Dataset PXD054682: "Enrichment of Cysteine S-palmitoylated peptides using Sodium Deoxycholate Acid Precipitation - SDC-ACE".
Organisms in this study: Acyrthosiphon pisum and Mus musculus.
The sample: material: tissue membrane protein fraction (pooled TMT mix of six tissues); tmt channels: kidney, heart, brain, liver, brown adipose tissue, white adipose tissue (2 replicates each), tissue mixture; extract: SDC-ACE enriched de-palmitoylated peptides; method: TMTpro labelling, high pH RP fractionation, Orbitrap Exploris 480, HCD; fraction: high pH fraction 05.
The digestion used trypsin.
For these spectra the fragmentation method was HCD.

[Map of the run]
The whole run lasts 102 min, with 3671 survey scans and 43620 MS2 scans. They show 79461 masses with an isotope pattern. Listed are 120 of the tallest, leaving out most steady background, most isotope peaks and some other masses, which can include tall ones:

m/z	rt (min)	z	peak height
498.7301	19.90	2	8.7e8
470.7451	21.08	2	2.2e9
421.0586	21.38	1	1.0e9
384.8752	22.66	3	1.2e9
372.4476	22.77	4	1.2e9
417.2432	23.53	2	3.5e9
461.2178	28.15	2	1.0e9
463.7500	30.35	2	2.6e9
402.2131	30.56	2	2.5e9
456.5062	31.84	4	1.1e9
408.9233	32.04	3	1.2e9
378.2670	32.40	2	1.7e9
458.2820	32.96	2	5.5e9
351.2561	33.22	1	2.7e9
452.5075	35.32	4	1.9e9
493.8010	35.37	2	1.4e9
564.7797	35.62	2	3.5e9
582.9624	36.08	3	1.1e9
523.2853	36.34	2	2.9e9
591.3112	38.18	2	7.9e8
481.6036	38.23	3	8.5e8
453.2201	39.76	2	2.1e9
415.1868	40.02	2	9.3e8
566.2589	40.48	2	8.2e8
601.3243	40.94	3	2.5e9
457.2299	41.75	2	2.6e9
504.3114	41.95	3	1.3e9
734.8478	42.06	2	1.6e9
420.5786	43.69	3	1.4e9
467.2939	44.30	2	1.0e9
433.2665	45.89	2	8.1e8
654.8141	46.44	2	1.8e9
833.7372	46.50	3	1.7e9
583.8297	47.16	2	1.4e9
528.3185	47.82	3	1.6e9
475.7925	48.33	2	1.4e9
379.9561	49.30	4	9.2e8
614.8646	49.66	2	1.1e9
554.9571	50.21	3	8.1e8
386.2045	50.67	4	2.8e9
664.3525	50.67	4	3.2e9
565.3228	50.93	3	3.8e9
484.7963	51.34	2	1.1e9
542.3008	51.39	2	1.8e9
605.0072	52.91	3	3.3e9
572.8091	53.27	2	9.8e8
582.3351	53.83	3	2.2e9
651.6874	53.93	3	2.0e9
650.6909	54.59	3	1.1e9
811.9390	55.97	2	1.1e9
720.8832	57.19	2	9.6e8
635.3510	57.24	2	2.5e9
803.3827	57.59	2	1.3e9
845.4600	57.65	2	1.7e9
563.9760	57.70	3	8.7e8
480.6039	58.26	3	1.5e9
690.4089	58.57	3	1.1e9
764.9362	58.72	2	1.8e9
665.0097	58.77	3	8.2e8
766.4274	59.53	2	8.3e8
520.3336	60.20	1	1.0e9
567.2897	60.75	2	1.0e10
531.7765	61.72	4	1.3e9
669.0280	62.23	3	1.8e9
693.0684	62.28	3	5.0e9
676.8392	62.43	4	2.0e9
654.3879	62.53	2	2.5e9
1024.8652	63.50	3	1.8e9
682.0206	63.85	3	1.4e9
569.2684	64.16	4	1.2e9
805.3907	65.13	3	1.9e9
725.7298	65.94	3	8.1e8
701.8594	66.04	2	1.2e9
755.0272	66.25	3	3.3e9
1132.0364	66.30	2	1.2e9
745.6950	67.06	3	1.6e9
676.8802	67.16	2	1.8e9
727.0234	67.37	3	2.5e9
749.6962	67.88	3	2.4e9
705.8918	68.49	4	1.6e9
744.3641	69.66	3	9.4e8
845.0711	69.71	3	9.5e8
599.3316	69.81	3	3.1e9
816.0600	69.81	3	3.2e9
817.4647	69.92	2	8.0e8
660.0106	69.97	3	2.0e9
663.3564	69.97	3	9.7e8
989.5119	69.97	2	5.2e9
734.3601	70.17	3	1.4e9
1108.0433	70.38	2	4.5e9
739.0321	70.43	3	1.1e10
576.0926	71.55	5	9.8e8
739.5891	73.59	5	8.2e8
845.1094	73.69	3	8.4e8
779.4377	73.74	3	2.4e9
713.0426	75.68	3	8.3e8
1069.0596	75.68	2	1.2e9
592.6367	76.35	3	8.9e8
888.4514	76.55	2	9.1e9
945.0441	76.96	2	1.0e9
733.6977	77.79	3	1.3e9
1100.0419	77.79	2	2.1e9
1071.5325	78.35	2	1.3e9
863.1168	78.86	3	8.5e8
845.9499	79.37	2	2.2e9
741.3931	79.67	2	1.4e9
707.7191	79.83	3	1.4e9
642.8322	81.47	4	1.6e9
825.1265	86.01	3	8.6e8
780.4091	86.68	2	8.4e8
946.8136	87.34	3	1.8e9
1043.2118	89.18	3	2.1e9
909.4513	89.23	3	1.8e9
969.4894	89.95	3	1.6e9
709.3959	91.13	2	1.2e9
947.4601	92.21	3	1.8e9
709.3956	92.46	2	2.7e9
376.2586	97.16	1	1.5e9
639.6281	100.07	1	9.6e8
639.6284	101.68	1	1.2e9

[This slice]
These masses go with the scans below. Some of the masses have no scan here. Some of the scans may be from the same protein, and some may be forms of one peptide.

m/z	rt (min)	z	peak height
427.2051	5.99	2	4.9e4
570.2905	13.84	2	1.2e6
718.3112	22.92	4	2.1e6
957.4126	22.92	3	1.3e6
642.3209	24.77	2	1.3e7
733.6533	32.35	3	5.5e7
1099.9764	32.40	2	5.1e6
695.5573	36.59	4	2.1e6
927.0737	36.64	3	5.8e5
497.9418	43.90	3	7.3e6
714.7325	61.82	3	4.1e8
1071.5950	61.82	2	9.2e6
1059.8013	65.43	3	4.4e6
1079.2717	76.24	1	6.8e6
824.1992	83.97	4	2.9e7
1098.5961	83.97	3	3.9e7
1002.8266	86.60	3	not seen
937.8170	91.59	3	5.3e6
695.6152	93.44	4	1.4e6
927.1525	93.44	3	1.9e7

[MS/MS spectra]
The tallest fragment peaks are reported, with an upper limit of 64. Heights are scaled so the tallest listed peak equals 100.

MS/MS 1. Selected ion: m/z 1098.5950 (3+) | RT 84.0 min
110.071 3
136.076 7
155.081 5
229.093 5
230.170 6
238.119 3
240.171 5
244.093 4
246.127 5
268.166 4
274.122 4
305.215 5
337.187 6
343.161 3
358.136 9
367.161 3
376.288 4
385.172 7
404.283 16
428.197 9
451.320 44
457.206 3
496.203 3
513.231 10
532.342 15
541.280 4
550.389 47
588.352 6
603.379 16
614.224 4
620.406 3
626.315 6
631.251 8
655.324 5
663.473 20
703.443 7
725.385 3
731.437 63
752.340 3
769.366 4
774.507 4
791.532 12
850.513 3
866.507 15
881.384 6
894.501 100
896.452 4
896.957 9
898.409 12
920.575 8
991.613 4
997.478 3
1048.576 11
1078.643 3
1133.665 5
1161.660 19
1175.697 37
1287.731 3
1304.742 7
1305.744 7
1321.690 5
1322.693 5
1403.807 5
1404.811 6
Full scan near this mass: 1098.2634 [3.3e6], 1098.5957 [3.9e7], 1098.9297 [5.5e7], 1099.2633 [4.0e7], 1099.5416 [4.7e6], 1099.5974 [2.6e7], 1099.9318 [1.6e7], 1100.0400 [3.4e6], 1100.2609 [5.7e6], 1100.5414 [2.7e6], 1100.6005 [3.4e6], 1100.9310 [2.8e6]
Peak identities:
ion	m/z
y(1)+ +K(+304.21)	451.320
y(2)+ +V	550.389
y(3)+ +I	663.473
y(4)+ +Q	791.532
y(5)+ +E	920.575
y(6)+ +A	991.613
y(7)+ +S	1078.643
y(8)+ +P	1175.697
y(8)++	588.352
y(9)+ +E	1304.742
y(10)+ +V	1403.807
b(1)+ +(+304.21)-V	404.283
b(2)+ +Q	532.342
b(3)+ +A	603.379
b(4)+ +Q	731.437
b(5)+ +Y	894.501
b(7)+ +PG	1048.576
b(8)+ +I	1161.660
b(9)+ +C(+57.02)	1321.690
y(4)-NH3+	774.507
a(1)+	376.288
a(4)+	703.443
a(5)+	866.507
a(8)+	1133.665
int. PG	155.081
int. NN	229.093
int. NE	244.093
int. IC(+57.02)-CO	246.127
int. PGI	268.166
int. IC(+57.02)	274.122
int. NEV	343.161
int. NNE	358.136
int. EPSA	385.172
int. PGIC(+57.02)	428.197
int. NNEV	457.206
int. PSAEQ	513.231
int. PGIC(+57.02)I	541.280
int. PSAEQI	626.315
int. PGIC(+57.02)IN	655.324
immonium Y	136.076
cleaved tag	305.215
y(9)+ 13C	1305.744
b(9)+ 13C	1322.693
y(10)+ 13C	1404.811
Candidate: (+304.21)-VQAQYPGIC(+57.02)INNEVVEPSAEQIVK(+304.21), firm
From: Histamine N-methyltransferase (Hnmt, Q91VF2)

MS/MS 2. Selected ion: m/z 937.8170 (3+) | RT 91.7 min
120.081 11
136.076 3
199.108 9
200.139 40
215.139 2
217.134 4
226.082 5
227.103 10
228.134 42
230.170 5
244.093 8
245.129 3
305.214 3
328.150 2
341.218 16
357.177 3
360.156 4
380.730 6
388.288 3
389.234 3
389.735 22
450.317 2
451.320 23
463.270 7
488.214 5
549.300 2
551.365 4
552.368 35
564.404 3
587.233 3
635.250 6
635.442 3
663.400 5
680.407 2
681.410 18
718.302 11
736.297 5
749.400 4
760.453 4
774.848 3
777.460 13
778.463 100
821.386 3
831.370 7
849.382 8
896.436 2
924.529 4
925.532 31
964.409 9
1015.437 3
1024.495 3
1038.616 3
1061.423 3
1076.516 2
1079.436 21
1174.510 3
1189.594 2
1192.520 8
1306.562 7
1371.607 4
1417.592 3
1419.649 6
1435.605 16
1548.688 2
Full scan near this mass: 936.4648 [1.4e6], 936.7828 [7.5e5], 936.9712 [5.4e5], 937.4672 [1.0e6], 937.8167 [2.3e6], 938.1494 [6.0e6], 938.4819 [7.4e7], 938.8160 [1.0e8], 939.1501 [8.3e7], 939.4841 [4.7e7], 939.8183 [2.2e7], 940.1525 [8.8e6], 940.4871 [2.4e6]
Peak identities:
ion	m/z
y(1)+ +K(+304.21)	451.320
y(2)+ +L	564.404
y(3)+ +A	635.442
b(4)+	749.400
b(5)+ +M(+15.99)	896.436
b(6)+ +Q	1024.495
immonium Y	136.076
cleaved tag	305.214
Candidate: (+304.21)-SDLEM(+15.99)QYETLQEELM(+15.99)ALK(+304.21), good
From: Keratin, type I cytoskeletal 9 (KRT9, P35527, Homo sapiens) (or a close relative), a common contaminant

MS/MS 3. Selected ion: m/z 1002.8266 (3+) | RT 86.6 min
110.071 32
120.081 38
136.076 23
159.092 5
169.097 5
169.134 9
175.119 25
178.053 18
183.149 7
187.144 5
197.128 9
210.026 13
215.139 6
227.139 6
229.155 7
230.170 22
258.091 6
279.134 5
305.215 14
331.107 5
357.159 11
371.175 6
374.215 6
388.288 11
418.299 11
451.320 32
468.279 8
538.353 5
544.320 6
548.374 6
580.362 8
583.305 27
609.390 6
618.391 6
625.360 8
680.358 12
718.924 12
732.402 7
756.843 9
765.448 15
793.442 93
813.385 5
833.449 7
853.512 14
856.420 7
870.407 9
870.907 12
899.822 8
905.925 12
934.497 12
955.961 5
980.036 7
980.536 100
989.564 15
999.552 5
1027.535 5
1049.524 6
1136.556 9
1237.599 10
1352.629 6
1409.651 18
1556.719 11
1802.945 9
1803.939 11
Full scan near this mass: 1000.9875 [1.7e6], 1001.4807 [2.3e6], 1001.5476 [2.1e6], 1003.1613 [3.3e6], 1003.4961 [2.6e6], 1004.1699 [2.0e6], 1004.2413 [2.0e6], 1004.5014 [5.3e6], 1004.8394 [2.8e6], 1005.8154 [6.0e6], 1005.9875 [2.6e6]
Peak identities:
ion	m/z
y(1)+ +R	175.119
y(3)+ +AQ	374.215
y(5)+ +GL	544.320
y(7)+ +ST	732.402
y(8)+ +T	833.449
y(9)+ +T	934.497
y(10)+ +D	1049.524
y(11)+ +S	1136.556
y(12)+ +T	1237.599
y(13)+ +D	1352.629
y(14)+ +G	1409.651
y(15)+ +F	1556.719
b(1)+ +(+304.21)-Y	468.279
b(2)+ +D	583.305
b(3)+ +P	680.358
b(4)+ +I	793.442
b(6)+ +PV	989.564
y(17)-NH3++	870.407
a(4)+	765.448
int. PV-CO	169.134
int. PV	197.128
int. PVC(+57.02)	357.159
immonium F	120.081
immonium Y	136.076
cleaved tag	305.215
y(17)-NH3++ 13C	870.907
Candidate: (+304.21)-YDPIPVC(+57.02)TSLFGDTSDTTSTGLAQR, firm
From: Proteasome assembly chaperone 4 (Psmg4, P0C7N9)

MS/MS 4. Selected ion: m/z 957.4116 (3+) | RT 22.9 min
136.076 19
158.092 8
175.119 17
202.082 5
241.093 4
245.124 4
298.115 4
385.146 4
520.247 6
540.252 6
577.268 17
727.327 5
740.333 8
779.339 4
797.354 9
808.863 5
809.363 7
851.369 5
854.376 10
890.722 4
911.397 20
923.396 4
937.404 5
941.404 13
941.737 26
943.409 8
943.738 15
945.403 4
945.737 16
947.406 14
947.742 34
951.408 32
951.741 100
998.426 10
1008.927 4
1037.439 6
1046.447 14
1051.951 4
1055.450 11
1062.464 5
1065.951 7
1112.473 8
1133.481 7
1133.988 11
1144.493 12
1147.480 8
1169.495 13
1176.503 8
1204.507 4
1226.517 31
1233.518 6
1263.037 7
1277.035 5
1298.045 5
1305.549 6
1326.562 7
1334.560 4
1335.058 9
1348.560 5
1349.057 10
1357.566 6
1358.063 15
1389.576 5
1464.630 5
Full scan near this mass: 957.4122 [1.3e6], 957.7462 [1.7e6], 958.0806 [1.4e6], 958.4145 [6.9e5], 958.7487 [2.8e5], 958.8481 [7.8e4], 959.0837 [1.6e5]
Peak identities:
ion	m/z
y(1)+ +R	175.119
y(6)+	520.247
y(7)+ +G	577.268
y(8)+ +Y	740.333
y(9)+ +G	797.354
y(10)+ +G	854.376
y(11)+ +G	911.397
y(12)+ +S	998.426
y(13)+ +G	1055.450
y(14)+ +G	1112.473
y(15)+ +G	1169.495
y(16)+ +G	1226.517
y(17)+ +Y	1389.576
y(26)++	1046.447
b(3)+ +GGS	202.082
b(9)+	779.339
b(11)+ +GS	923.396
b(12)++ +R	540.252
b(20)++	851.369
b(25)++	1008.927
b(26)++ +G	1037.439
b(27)++ +G	1065.951
b(28)++ +Y	1147.480
b(30)++ +GG	1204.507
b(34)++	1348.560
y(1)-NH3+	158.092
y(2)-NH3+	245.124
y(28)-NH3++	1144.493
y(31)-NH3++	1298.045
y(32)-NH3++	1326.562
b(4)-H2O+	241.093
b(5)-H2O+	298.115
b(6)-H2O+	385.146
b(12)-NH3+	1062.464
b(18)-NH3+	1464.630
p-H2O+++	951.408
p-NH3+++	951.741
immonium Y	136.076
b(34)++ 13C	1349.057
Candidate: GGSGGSYGRGSRGGSGGSYGGGGSGGGYGGGSGSR, firm
From: Keratin, type I cytoskeletal 9 (KRT9, P35527, Homo sapiens) (or a close relative), a common contaminant

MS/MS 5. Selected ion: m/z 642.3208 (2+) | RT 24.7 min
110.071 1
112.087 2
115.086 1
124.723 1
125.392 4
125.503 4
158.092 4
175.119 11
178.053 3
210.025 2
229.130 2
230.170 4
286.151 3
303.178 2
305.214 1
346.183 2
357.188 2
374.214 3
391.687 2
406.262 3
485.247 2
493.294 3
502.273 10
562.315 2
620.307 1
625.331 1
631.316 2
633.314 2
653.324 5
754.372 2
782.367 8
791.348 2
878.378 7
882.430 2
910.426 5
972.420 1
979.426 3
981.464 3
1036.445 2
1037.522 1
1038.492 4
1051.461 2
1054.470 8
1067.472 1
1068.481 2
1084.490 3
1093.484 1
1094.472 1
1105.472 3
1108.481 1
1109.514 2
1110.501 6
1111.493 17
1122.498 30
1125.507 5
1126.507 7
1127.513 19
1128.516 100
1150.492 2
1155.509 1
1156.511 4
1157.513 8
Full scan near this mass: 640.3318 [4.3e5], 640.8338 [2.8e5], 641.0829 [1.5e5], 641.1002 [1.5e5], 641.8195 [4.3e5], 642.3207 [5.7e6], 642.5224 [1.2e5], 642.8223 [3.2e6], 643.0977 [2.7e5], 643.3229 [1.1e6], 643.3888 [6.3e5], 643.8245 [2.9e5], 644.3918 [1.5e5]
Peak identities:
ion	m/z
y(1)+ +R	175.119
y(3)+ +GA	303.178
y(4)+ +A	374.214
y(5)+ +Q	502.273
y(6)+ +E	631.316
y(7)+ +C(+57.02)	791.348
y(8)+ +S	878.378
b(1)+ +(+304.21)-T	406.262
b(2)+ +S	493.294
b(3)+ +C(+57.02)	653.324
b(4)+ +E	782.367
b(5)+ +Q	910.426
b(6)+ +A	981.464
b(7)+ +G	1038.492
b(8)+ +A	1109.514
y(1)-NH3+	158.092
y(2)-NH3+	229.130
y(3)-NH3+	286.151
y(4)-NH3+	357.188
y(5)-NH3+	485.247
a(3)+	625.331
a(4)+	754.372
a(5)+	882.430
p-H2O++	633.314
immonium R-NH3	112.087
cleaved tag	305.214
Candidate: (+304.21)-TSC(+57.02)EQAGAR, firm
From: SUN domain-containing protein 1 (Sun1, Q9D666)

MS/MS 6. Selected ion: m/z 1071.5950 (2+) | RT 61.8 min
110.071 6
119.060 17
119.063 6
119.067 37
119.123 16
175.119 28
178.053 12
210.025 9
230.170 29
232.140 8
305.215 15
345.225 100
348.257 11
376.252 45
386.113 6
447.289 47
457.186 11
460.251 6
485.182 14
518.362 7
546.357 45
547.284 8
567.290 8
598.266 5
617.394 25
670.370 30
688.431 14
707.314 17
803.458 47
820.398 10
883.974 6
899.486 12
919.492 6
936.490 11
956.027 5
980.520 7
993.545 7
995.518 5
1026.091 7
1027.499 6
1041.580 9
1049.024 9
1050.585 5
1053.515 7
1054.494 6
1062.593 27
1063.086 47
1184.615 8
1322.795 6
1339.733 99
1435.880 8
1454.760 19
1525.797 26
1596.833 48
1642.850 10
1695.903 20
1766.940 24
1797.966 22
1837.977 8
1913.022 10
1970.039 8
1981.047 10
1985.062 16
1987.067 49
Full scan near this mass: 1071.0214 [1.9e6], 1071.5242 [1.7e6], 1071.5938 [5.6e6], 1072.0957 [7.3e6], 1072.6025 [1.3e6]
Peak identities:
ion	m/z
y(1)+ +R	175.119
y(2)+ +G	232.140
y(3)+ +I	345.225
y(4)+ +D	460.251
y(5)+ +S	547.284
y(6)+ +C(+57.02)	707.314
y(7)+ +I	820.398
y(9)+ +SK(+304.21)	1339.733
y(9)++	670.370
y(10)+ +D	1454.760
y(11)+ +A	1525.797
y(12)+ +A	1596.833
y(13)+ +V	1695.903
y(14)+ +A	1766.940
y(14)++	883.974
b(1)+ +(+304.21)-A	376.252
b(2)+ +A	447.289
b(3)+ +V	546.357
b(4)+ +A	617.394
b(5)+ +A	688.431
b(6)+ +D	803.458
b(8)+ +SK(+304.21)	1322.795
b(9)+ +I	1435.880
b(12)+ +C(+57.02)SD	1797.966
b(12)++	899.486
b(13)++ +I	956.027
a(1)+	348.257
a(3)+	518.362
p-H2O++	1062.593
p-NH3++	1063.086
cleaved tag	305.215
Candidate: (+304.21)-AAVAADSK(+304.21)IC(+57.02)SDIGR, firm
From: Glutathione hydrolase 5 proenzyme (Ggt5, Q9Z2A9)

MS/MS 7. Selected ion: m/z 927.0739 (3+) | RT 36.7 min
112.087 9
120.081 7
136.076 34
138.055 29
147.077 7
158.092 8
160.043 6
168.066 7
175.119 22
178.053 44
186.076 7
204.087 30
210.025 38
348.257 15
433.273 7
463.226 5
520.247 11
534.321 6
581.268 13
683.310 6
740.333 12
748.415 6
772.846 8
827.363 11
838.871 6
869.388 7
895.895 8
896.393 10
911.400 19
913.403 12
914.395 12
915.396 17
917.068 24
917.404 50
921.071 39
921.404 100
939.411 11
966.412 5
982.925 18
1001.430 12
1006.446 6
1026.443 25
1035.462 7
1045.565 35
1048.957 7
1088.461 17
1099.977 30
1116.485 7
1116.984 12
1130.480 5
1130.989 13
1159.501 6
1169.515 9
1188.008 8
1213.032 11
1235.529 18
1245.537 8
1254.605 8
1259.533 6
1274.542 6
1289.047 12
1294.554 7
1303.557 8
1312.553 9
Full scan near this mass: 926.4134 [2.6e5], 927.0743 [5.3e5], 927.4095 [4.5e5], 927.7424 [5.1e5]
Peak identities:
ion	m/z
y(1)+ +R	175.119
y(5)+	463.226
y(6)+ +G	520.247
y(7)+ +Y	683.310
y(8)+ +G	740.333
y(9)+ +S	827.363
y(10)+ +S	914.395
y(11)+ +S	1001.430
y(12)+ +S	1088.461
y(13)+ +F	1235.529
y(19)++	838.871
y(21)++ +GG	895.895
y(22)++ +S	939.411
y(23)++ +S	982.925
y(24)++ +S	1026.443
y(25)++ +F	1099.977
b(5)+	581.268
b(14)+	1274.542
b(17)++ +GGR	772.846
b(23)++	1048.957
b(24)++ +Y	1130.480
b(28)++	1259.533
y(1)-NH3+	158.092
y(10)-H2O+	896.393
y(26)-NH3++	1169.515
y(27)-NH3++	1213.032
a(2)+	147.077
p-H2O+++	921.071
p-NH3+++	921.404
immonium R-NH3	112.087
immonium F	120.081
immonium Y	136.076
b(24)++ 13C	1130.989
Candidate: SSYSRFSSSGGGGGGGRFSSSSGYGGGSSR, firm
From: Keratin, type I cytoskeletal 9 (KRT9, P35527, Homo sapiens) (or a close relative), a common contaminant

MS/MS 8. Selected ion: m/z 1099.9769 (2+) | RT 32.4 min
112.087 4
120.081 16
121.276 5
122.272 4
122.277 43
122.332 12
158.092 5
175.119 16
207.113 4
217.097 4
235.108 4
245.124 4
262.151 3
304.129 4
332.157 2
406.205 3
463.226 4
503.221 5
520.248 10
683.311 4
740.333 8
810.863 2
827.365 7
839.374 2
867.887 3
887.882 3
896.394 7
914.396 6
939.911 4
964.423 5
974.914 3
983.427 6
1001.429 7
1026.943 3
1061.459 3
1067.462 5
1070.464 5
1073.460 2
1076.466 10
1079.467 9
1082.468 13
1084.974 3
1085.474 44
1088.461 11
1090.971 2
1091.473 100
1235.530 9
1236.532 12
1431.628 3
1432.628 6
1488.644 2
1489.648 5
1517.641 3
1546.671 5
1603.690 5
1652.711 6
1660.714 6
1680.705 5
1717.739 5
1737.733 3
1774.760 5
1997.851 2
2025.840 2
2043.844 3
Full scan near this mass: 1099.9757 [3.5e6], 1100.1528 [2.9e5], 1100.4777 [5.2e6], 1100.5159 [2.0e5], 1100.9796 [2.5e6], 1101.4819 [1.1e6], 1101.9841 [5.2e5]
Compared with scan 7, this peptide measures about 580.26 Da lighter. Shared peaks include that scan's y(6)+, y(7)+, y(8)+, y(9)+, y(10)+, y(11)+, y(12)+ and y(13)+.
Peak identities:
ion	m/z
y(1)+ +R	175.119
y(2)+ +S	262.151
y(4)+ +GS	406.205
y(5)+ +G	463.226
y(6)+ +G	520.248
y(7)+ +Y	683.311
y(8)+ +G	740.333
y(9)+ +S	827.365
y(10)+ +S	914.396
y(11)+ +S	1001.429
y(12)+ +S	1088.461
y(13)+ +F	1235.530
b(2)+ +FS	235.108
b(12)+	964.423
y(1)-NH3+	158.092
y(2)-NH3+	245.124
y(3)-NH3+	332.157
y(6)-NH3+	503.221
y(10)-H2O+	896.394
y(11)-H2O+	983.427
y(15)-NH3+	1431.628
y(16)-NH3+	1488.644
b(2)-H2O+	217.097
b(3)-H2O+	304.129
a(2)+	207.113
p-H2O++	1090.971
p-NH3++	1091.473
immonium R-NH3	112.087
immonium F	120.081
y(13)+ 13C	1236.532
Candidate: FSSSGGGGGGGRFSSSSGYGGGSSR, firm
From: Keratin, type I cytoskeletal 9 (KRT9, P35527, Homo sapiens) (or a close relative), a common contaminant

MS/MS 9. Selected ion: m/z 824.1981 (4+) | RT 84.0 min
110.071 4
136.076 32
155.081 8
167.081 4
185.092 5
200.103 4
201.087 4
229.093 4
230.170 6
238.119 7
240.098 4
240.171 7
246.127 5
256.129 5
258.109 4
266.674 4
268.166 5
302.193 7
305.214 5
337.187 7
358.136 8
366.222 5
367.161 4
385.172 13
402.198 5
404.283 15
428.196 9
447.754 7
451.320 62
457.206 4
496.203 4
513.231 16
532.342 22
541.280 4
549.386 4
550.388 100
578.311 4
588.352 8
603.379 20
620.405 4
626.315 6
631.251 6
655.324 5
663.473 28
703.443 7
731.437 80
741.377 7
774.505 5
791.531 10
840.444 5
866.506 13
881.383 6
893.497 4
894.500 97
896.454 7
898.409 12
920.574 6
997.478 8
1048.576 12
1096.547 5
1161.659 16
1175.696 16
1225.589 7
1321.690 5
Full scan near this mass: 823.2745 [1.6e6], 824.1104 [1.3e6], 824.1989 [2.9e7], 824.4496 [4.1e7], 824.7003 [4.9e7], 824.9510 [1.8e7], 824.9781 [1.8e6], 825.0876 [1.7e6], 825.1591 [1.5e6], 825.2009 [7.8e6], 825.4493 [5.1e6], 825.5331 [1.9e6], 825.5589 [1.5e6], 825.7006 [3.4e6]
The same neutral mass as scan 1, at another charge and at about the same time. Recurring here: scan 1's b(9)+, y(1)+, y(2)+, y(3)+, y(4)+, y(5)+, y(8)+ and y(8)++.
Peak identities:
ion	m/z
y(1)+ +K(+304.21)	451.320
y(2)+ +V	550.388
y(3)+ +I	663.473
y(4)+ +Q	791.531
y(5)+ +E	920.574
y(8)+ +PSA	1175.696
y(8)++	588.352
b(1)+ +(+304.21)-V	404.283
b(2)+ +Q	532.342
b(3)+ +A	603.379
b(4)+ +Q	731.437
b(5)+ +Y	894.500
b(7)+ +PG	1048.576
b(8)+ +I	1161.659
b(9)+ +C(+57.02)	1321.690
y(4)-NH3+	774.505
a(4)+	703.443
a(5)+	866.506
int. PG	155.081
int. PS-H2O	167.081
int. PS	185.092
int. QA	200.103
int. AE	201.087
int. NN	229.093
int. PSA-H2O	238.119
int. EQ-H2O	240.098
int. PSA	256.129
int. EQ	258.109
int. PGI	268.166
int. NNE	358.136
int. EPSA	385.172
int. PGIC(+57.02)	428.196
int. NNEV	457.206
int. PSAEQ	513.231
int. PGIC(+57.02)I	541.280
int. PSAEQI	626.315
int. PGIC(+57.02)IN	655.324
immonium Y	136.076
cleaved tag	305.214
Candidate: (+304.21)-VQAQYPGIC(+57.02)INNEVVEPSAEQIVK(+304.21), firm
From: Histamine N-methyltransferase (Hnmt, Q91VF2)

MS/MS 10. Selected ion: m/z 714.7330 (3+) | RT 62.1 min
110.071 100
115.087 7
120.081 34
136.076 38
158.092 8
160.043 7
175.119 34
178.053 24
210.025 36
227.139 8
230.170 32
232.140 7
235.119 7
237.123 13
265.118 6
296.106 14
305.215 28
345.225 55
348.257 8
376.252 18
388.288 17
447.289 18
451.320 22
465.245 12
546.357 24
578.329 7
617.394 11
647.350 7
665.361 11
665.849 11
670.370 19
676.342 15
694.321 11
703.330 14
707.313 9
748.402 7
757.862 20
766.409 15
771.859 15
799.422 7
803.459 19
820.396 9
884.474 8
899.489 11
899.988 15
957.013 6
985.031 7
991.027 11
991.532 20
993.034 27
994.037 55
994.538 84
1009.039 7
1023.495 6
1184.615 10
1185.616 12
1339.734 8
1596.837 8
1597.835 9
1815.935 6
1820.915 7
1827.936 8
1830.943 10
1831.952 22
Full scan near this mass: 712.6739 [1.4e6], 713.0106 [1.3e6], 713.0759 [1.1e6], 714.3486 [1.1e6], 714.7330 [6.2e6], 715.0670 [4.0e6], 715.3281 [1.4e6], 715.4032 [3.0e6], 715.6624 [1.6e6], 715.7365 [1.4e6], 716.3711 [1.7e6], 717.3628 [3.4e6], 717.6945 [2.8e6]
The same neutral mass as scan 6, in a different charge state and at about the same time. The peaks in common include that scan's y(1)+, y(2)+, y(3)+, y(6)+, y(7)+, y(9)+, y(9)++ and y(12)+.
Peak identities:
ion	m/z
y(1)+ +R	175.119
y(2)+ +G	232.140
y(3)+ +I	345.225
y(6)+ +C(+57.02)SD	707.313
y(7)+ +I	820.396
y(9)+ +SK(+304.21)	1339.734
y(9)++	670.370
y(12)+ +AAD	1596.837
b(1)+ +(+304.21)-A	376.252
b(2)+ +A	447.289
b(3)+ +V	546.357
b(4)+ +A	617.394
b(6)+ +AD	803.459
b(12)++	899.489
y(1)-NH3+	158.092
a(1)+	348.257
cleaved tag	305.215
b(12)++ 13C	899.988
y(12)+ 13C	1597.835
Candidate: (+304.21)-AAVAADSK(+304.21)IC(+57.02)SDIGR, firm
From: Glutathione hydrolase 5 proenzyme (Ggt5, Q9Z2A9)

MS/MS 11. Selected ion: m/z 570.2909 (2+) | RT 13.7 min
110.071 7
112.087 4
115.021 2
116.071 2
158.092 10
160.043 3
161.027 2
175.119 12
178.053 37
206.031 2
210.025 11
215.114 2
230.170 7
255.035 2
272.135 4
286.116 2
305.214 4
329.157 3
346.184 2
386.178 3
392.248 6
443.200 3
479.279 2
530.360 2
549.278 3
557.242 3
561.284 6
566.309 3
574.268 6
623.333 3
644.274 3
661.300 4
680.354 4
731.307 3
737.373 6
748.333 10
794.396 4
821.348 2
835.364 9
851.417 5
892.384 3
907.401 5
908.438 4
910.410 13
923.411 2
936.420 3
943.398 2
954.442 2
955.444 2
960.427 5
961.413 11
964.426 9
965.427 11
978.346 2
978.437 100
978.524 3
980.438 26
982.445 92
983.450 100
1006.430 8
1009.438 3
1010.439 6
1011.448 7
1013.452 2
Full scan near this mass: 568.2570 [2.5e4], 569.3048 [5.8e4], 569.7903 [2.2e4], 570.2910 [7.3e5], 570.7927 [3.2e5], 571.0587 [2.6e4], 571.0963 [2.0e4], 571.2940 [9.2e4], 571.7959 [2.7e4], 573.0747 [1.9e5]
Peak identities:
ion	m/z
y(1)+ +R	175.119
y(4)+ +GGG	346.184
y(8)+	574.268
y(9)+ +S	661.300
y(10)+ +S	748.333
b(1)+ +(+304.21)-S	392.248
b(2)+ +S	479.279
b(3)+ +S	566.309
b(4)+ +G	623.333
b(5)+ +G	680.354
b(6)+ +G	737.373
b(7)+ +G	794.396
b(8)+ +G	851.417
b(9)+ +G	908.438
y(1)-NH3+	158.092
y(2)-NH3+	215.114
y(3)-NH3+	272.135
y(4)-NH3+	329.157
y(5)-NH3+	386.178
y(6)-NH3+	443.200
y(8)-NH3+	557.242
y(9)-NH3+	644.274
y(10)-NH3+	731.307
p-H2O++	561.284
immonium R-NH3	112.087
cleaved tag	305.214
Candidate: (+304.21)-SSSGGGGGGGR, firm
From: Keratin, type I cytoskeletal 9 (KRT9, P35527, Homo sapiens) (or a close relative), a common contaminant

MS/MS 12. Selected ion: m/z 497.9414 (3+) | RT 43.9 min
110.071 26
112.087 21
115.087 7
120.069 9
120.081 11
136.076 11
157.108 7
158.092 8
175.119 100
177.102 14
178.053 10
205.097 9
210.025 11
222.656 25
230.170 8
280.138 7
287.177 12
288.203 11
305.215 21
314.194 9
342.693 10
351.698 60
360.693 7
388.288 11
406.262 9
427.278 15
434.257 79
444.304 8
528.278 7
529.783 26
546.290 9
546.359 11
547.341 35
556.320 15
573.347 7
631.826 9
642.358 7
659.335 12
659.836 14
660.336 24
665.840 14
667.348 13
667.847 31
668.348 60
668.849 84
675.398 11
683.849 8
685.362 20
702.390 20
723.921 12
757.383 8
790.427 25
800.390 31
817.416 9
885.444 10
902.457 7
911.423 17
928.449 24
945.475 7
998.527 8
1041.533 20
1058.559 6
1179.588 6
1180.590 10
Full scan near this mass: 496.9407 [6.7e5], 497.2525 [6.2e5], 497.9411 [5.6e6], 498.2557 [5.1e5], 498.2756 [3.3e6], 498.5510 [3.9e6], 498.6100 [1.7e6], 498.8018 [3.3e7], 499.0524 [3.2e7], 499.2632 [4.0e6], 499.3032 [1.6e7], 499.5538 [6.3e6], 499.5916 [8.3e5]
Peak identities:
ion	m/z
y(1)+ +R	175.119
y(3)+ +LR	444.304
y(3)++	222.656
y(4)+ +E	573.347
y(4)++	287.177
y(5)+ +E	702.390
y(5)++	351.698
y(6)+ +D	817.416
y(7)+ +Q	945.475
y(8)+ +I	1058.559
y(8)++	529.783
b(1)+ +(+304.21)-E	434.257
b(2)+ +I	547.341
b(3)+ +Q	675.398
b(4)+ +D	790.427
y(1)-H2O+	157.108
y(1)-NH3+	158.092
y(2)-NH3+	314.194
y(3)-NH3+	427.278
y(4)-NH3+	556.320
y(5)-NH3+	685.362
y(5)-H2O++	342.693
y(6)-NH3+	800.390
y(7)-NH3+	928.449
y(8)-NH3+	1041.533
a(1)+	406.262
int. EELR	528.278
immonium R-NH3	112.087
cleaved tag	305.215
Candidate: (+304.21)-EIQDEELRR, firm
From: AP-5 complex subunit zeta-1 (Ap5z1, Q3U829)

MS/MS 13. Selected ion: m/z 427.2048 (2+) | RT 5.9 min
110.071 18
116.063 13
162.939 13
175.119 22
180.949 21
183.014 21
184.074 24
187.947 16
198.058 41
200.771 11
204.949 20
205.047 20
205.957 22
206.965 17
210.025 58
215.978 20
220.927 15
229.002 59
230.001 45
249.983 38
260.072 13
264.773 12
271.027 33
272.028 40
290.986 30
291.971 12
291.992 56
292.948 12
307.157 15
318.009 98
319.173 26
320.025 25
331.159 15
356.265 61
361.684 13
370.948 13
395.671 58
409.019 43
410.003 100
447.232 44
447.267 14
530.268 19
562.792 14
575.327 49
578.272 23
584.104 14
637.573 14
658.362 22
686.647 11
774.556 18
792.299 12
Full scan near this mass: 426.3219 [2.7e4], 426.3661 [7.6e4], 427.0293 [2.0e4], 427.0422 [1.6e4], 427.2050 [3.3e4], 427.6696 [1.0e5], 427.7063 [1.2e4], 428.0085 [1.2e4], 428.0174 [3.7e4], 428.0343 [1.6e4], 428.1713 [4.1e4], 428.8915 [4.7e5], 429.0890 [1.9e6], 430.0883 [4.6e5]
Peak identities: no ion series assigned
Candidate: no peptide assigned

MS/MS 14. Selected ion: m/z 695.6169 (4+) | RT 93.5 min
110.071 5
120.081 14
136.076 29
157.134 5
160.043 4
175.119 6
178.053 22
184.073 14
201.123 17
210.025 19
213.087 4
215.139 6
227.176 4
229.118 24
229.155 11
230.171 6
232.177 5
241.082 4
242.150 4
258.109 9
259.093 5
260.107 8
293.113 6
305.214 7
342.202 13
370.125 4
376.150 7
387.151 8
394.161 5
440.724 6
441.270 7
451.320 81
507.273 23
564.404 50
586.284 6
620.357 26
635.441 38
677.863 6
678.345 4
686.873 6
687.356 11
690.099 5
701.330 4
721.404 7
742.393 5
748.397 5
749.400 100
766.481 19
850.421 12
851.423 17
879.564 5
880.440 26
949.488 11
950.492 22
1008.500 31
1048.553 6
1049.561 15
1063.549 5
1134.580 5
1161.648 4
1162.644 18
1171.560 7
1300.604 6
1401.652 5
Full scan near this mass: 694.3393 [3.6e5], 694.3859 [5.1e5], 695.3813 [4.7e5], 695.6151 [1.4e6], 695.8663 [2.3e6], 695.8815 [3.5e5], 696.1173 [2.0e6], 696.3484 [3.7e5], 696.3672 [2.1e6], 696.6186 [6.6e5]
Relative to scan 2, the neutral mass is about 31.99 Da lighter. Recurring here: that scan's b(4)+, y(1)+, y(2)+ and y(3)+.
Peak identities:
ion	m/z
y(1)+ +K(+304.21)	451.320
y(2)+ +L	564.404
y(3)+ +A	635.441
y(4)+ +M	766.481
y(5)+ +L	879.564
b(2)+ +(+304.21)-SD	507.273
b(3)+ +L	620.357
b(4)+ +E	749.400
b(5)+ +M	880.440
b(6)+ +Q	1008.500
b(7)+ +Y	1171.560
b(8)+ +E	1300.604
b(9)+ +T	1401.652
a(4)+	721.404
int. DL-CO	201.123
int. TL	215.139
int. DL	229.118
int. EE-H2O	241.082
int. LQ	242.150
int. QE	258.109
int. EE	259.093
int. MQ	260.107
int. YE	293.113
int. YET-H2O	376.150
int. QEE	387.151
int. YET	394.161
immonium Y	136.076
cleaved tag	305.214
Candidate: (+304.21)-SDLEMQYETLQEELMALK(+304.21), firm
From: Keratin, type I cytoskeletal 9 (KRT9, P35527, Homo sapiens) (or a close relative), a common contaminant

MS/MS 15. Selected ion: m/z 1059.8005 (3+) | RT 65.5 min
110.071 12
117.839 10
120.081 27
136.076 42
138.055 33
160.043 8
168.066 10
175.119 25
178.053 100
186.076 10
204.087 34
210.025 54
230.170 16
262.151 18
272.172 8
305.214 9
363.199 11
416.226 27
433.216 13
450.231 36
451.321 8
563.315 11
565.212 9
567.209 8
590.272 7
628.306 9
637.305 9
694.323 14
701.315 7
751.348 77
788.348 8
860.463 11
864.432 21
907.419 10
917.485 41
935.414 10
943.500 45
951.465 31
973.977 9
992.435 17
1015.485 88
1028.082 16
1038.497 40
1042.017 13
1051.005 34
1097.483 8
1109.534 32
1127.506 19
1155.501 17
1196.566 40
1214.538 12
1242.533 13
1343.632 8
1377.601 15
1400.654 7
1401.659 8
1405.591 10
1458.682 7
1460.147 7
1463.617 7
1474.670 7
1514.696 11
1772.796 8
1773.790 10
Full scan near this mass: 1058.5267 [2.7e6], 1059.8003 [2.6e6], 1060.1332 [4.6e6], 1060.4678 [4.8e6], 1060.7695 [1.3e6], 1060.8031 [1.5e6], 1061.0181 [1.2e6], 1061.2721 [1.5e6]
Peak identities:
ion	m/z
y(1)+ +R	175.119
y(2)+ +S	262.151
y(5)+ +GGG	433.216
y(7)+ +GF	637.305
y(8)+ +G	694.323
y(9)+ +G	751.348
y(10)+ +L	864.432
y(11)+ +S	951.465
y(12)+ +S	1038.497
y(13)+ +A	1109.534
y(14)+ +S	1196.566
y(15)+ +F	1343.632
y(16)+ +G	1400.654
y(18)+ +GG	1514.696
y(22)+	1772.796
b(8)+	701.315
b(9)+ +S	788.348
b(10)+ +F	935.414
b(11)+ +G	992.435
b(12)+ +Y	1155.501
b(13)+ +S	1242.533
b(14)+ +Y	1405.591
y(14)-NH3++	590.272
a(10)+	907.419
a(12)+	1127.506
a(13)+	1214.538
a(14)+	1377.601
immonium F	120.081
immonium Y	136.076
y(16)+ 13C	1401.659
y(22)+ 13C	1773.790
Candidate: VC(+57.02)GRGGGGSFGYSYGGGSGGGFSASSLGGGFGGGSR, firm
From: Keratin, type I cytoskeletal 9 (KRT9, P35527, Homo sapiens) (or a close relative), a common contaminant

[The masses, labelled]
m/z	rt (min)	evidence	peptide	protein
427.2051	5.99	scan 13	unknown	-
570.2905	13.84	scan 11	(+304.21)-SSSGGGGGGGR	KRT9 of Homo sapiens (or a close relative), a contaminant
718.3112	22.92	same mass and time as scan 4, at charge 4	GGSGGSYGRGSRGGSGGSYGGGGSGGGYGGGSGSR	KRT9 of Homo sapiens (or a close relative), a contaminant
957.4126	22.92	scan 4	GGSGGSYGRGSRGGSGGSYGGGGSGGGYGGGSGSR	KRT9 of Homo sapiens (or a close relative), a contaminant
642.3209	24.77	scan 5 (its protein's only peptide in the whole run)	(+304.21)-TSC(+57.02)EQAGAR	Sun1 (rests on one peptide)
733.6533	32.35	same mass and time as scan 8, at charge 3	FSSSGGGGGGGRFSSSSGYGGGSSR	KRT9 of Homo sapiens (or a close relative), a contaminant
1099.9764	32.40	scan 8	FSSSGGGGGGGRFSSSSGYGGGSSR	KRT9 of Homo sapiens (or a close relative), a contaminant
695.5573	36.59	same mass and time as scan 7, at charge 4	SSYSRFSSSGGGGGGGRFSSSSGYGGGSSR	KRT9 of Homo sapiens (or a close relative), a contaminant
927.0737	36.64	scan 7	SSYSRFSSSGGGGGGGRFSSSSGYGGGSSR	KRT9 of Homo sapiens (or a close relative), a contaminant
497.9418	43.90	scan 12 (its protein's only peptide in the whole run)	(+304.21)-EIQDEELRR	Ap5z1 (rests on one peptide)
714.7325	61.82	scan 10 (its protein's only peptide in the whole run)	(+304.21)-AAVAADSK(+304.21)IC(+57.02)SDIGR	Ggt5 (rests on one peptide)
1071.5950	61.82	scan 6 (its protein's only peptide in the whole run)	(+304.21)-AAVAADSK(+304.21)IC(+57.02)SDIGR	Ggt5 (rests on one peptide)
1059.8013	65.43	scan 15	VC(+57.02)GRGGGGSFGYSYGGGSGGGFSASSLGGGFGGGSR	KRT9 of Homo sapiens (or a close relative), a contaminant
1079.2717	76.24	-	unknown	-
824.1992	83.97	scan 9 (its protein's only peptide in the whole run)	(+304.21)-VQAQYPGIC(+57.02)INNEVVEPSAEQIVK(+304.21)	Hnmt (rests on one peptide)
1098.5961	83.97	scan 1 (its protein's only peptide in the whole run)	(+304.21)-VQAQYPGIC(+57.02)INNEVVEPSAEQIVK(+304.21)	Hnmt (rests on one peptide)
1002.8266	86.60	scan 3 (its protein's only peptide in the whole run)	(+304.21)-YDPIPVC(+57.02)TSLFGDTSDTTSTGLAQR	Psmg4 (rests on one peptide)
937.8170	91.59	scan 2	(+304.21)-SDLEM(+15.99)QYETLQEELM(+15.99)ALK(+304.21)	KRT9 of Homo sapiens (or a close relative), a contaminant
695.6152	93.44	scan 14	(+304.21)-SDLEMQYETLQEELMALK(+304.21)	KRT9 of Homo sapiens (or a close relative), a contaminant
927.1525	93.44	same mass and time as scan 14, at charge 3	(+304.21)-SDLEMQYETLQEELMALK(+304.21)	KRT9 of Homo sapiens (or a close relative), a contaminant

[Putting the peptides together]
- Scans 2, 4, 7, 8, 11, 14 and 15: 6 peptides of Keratin, type I cytoskeletal 9 (KRT9, P35527, Homo sapiens), a common contaminant. These scans cover residues 30-95, 272-289 and 479-513 of its 623 residues.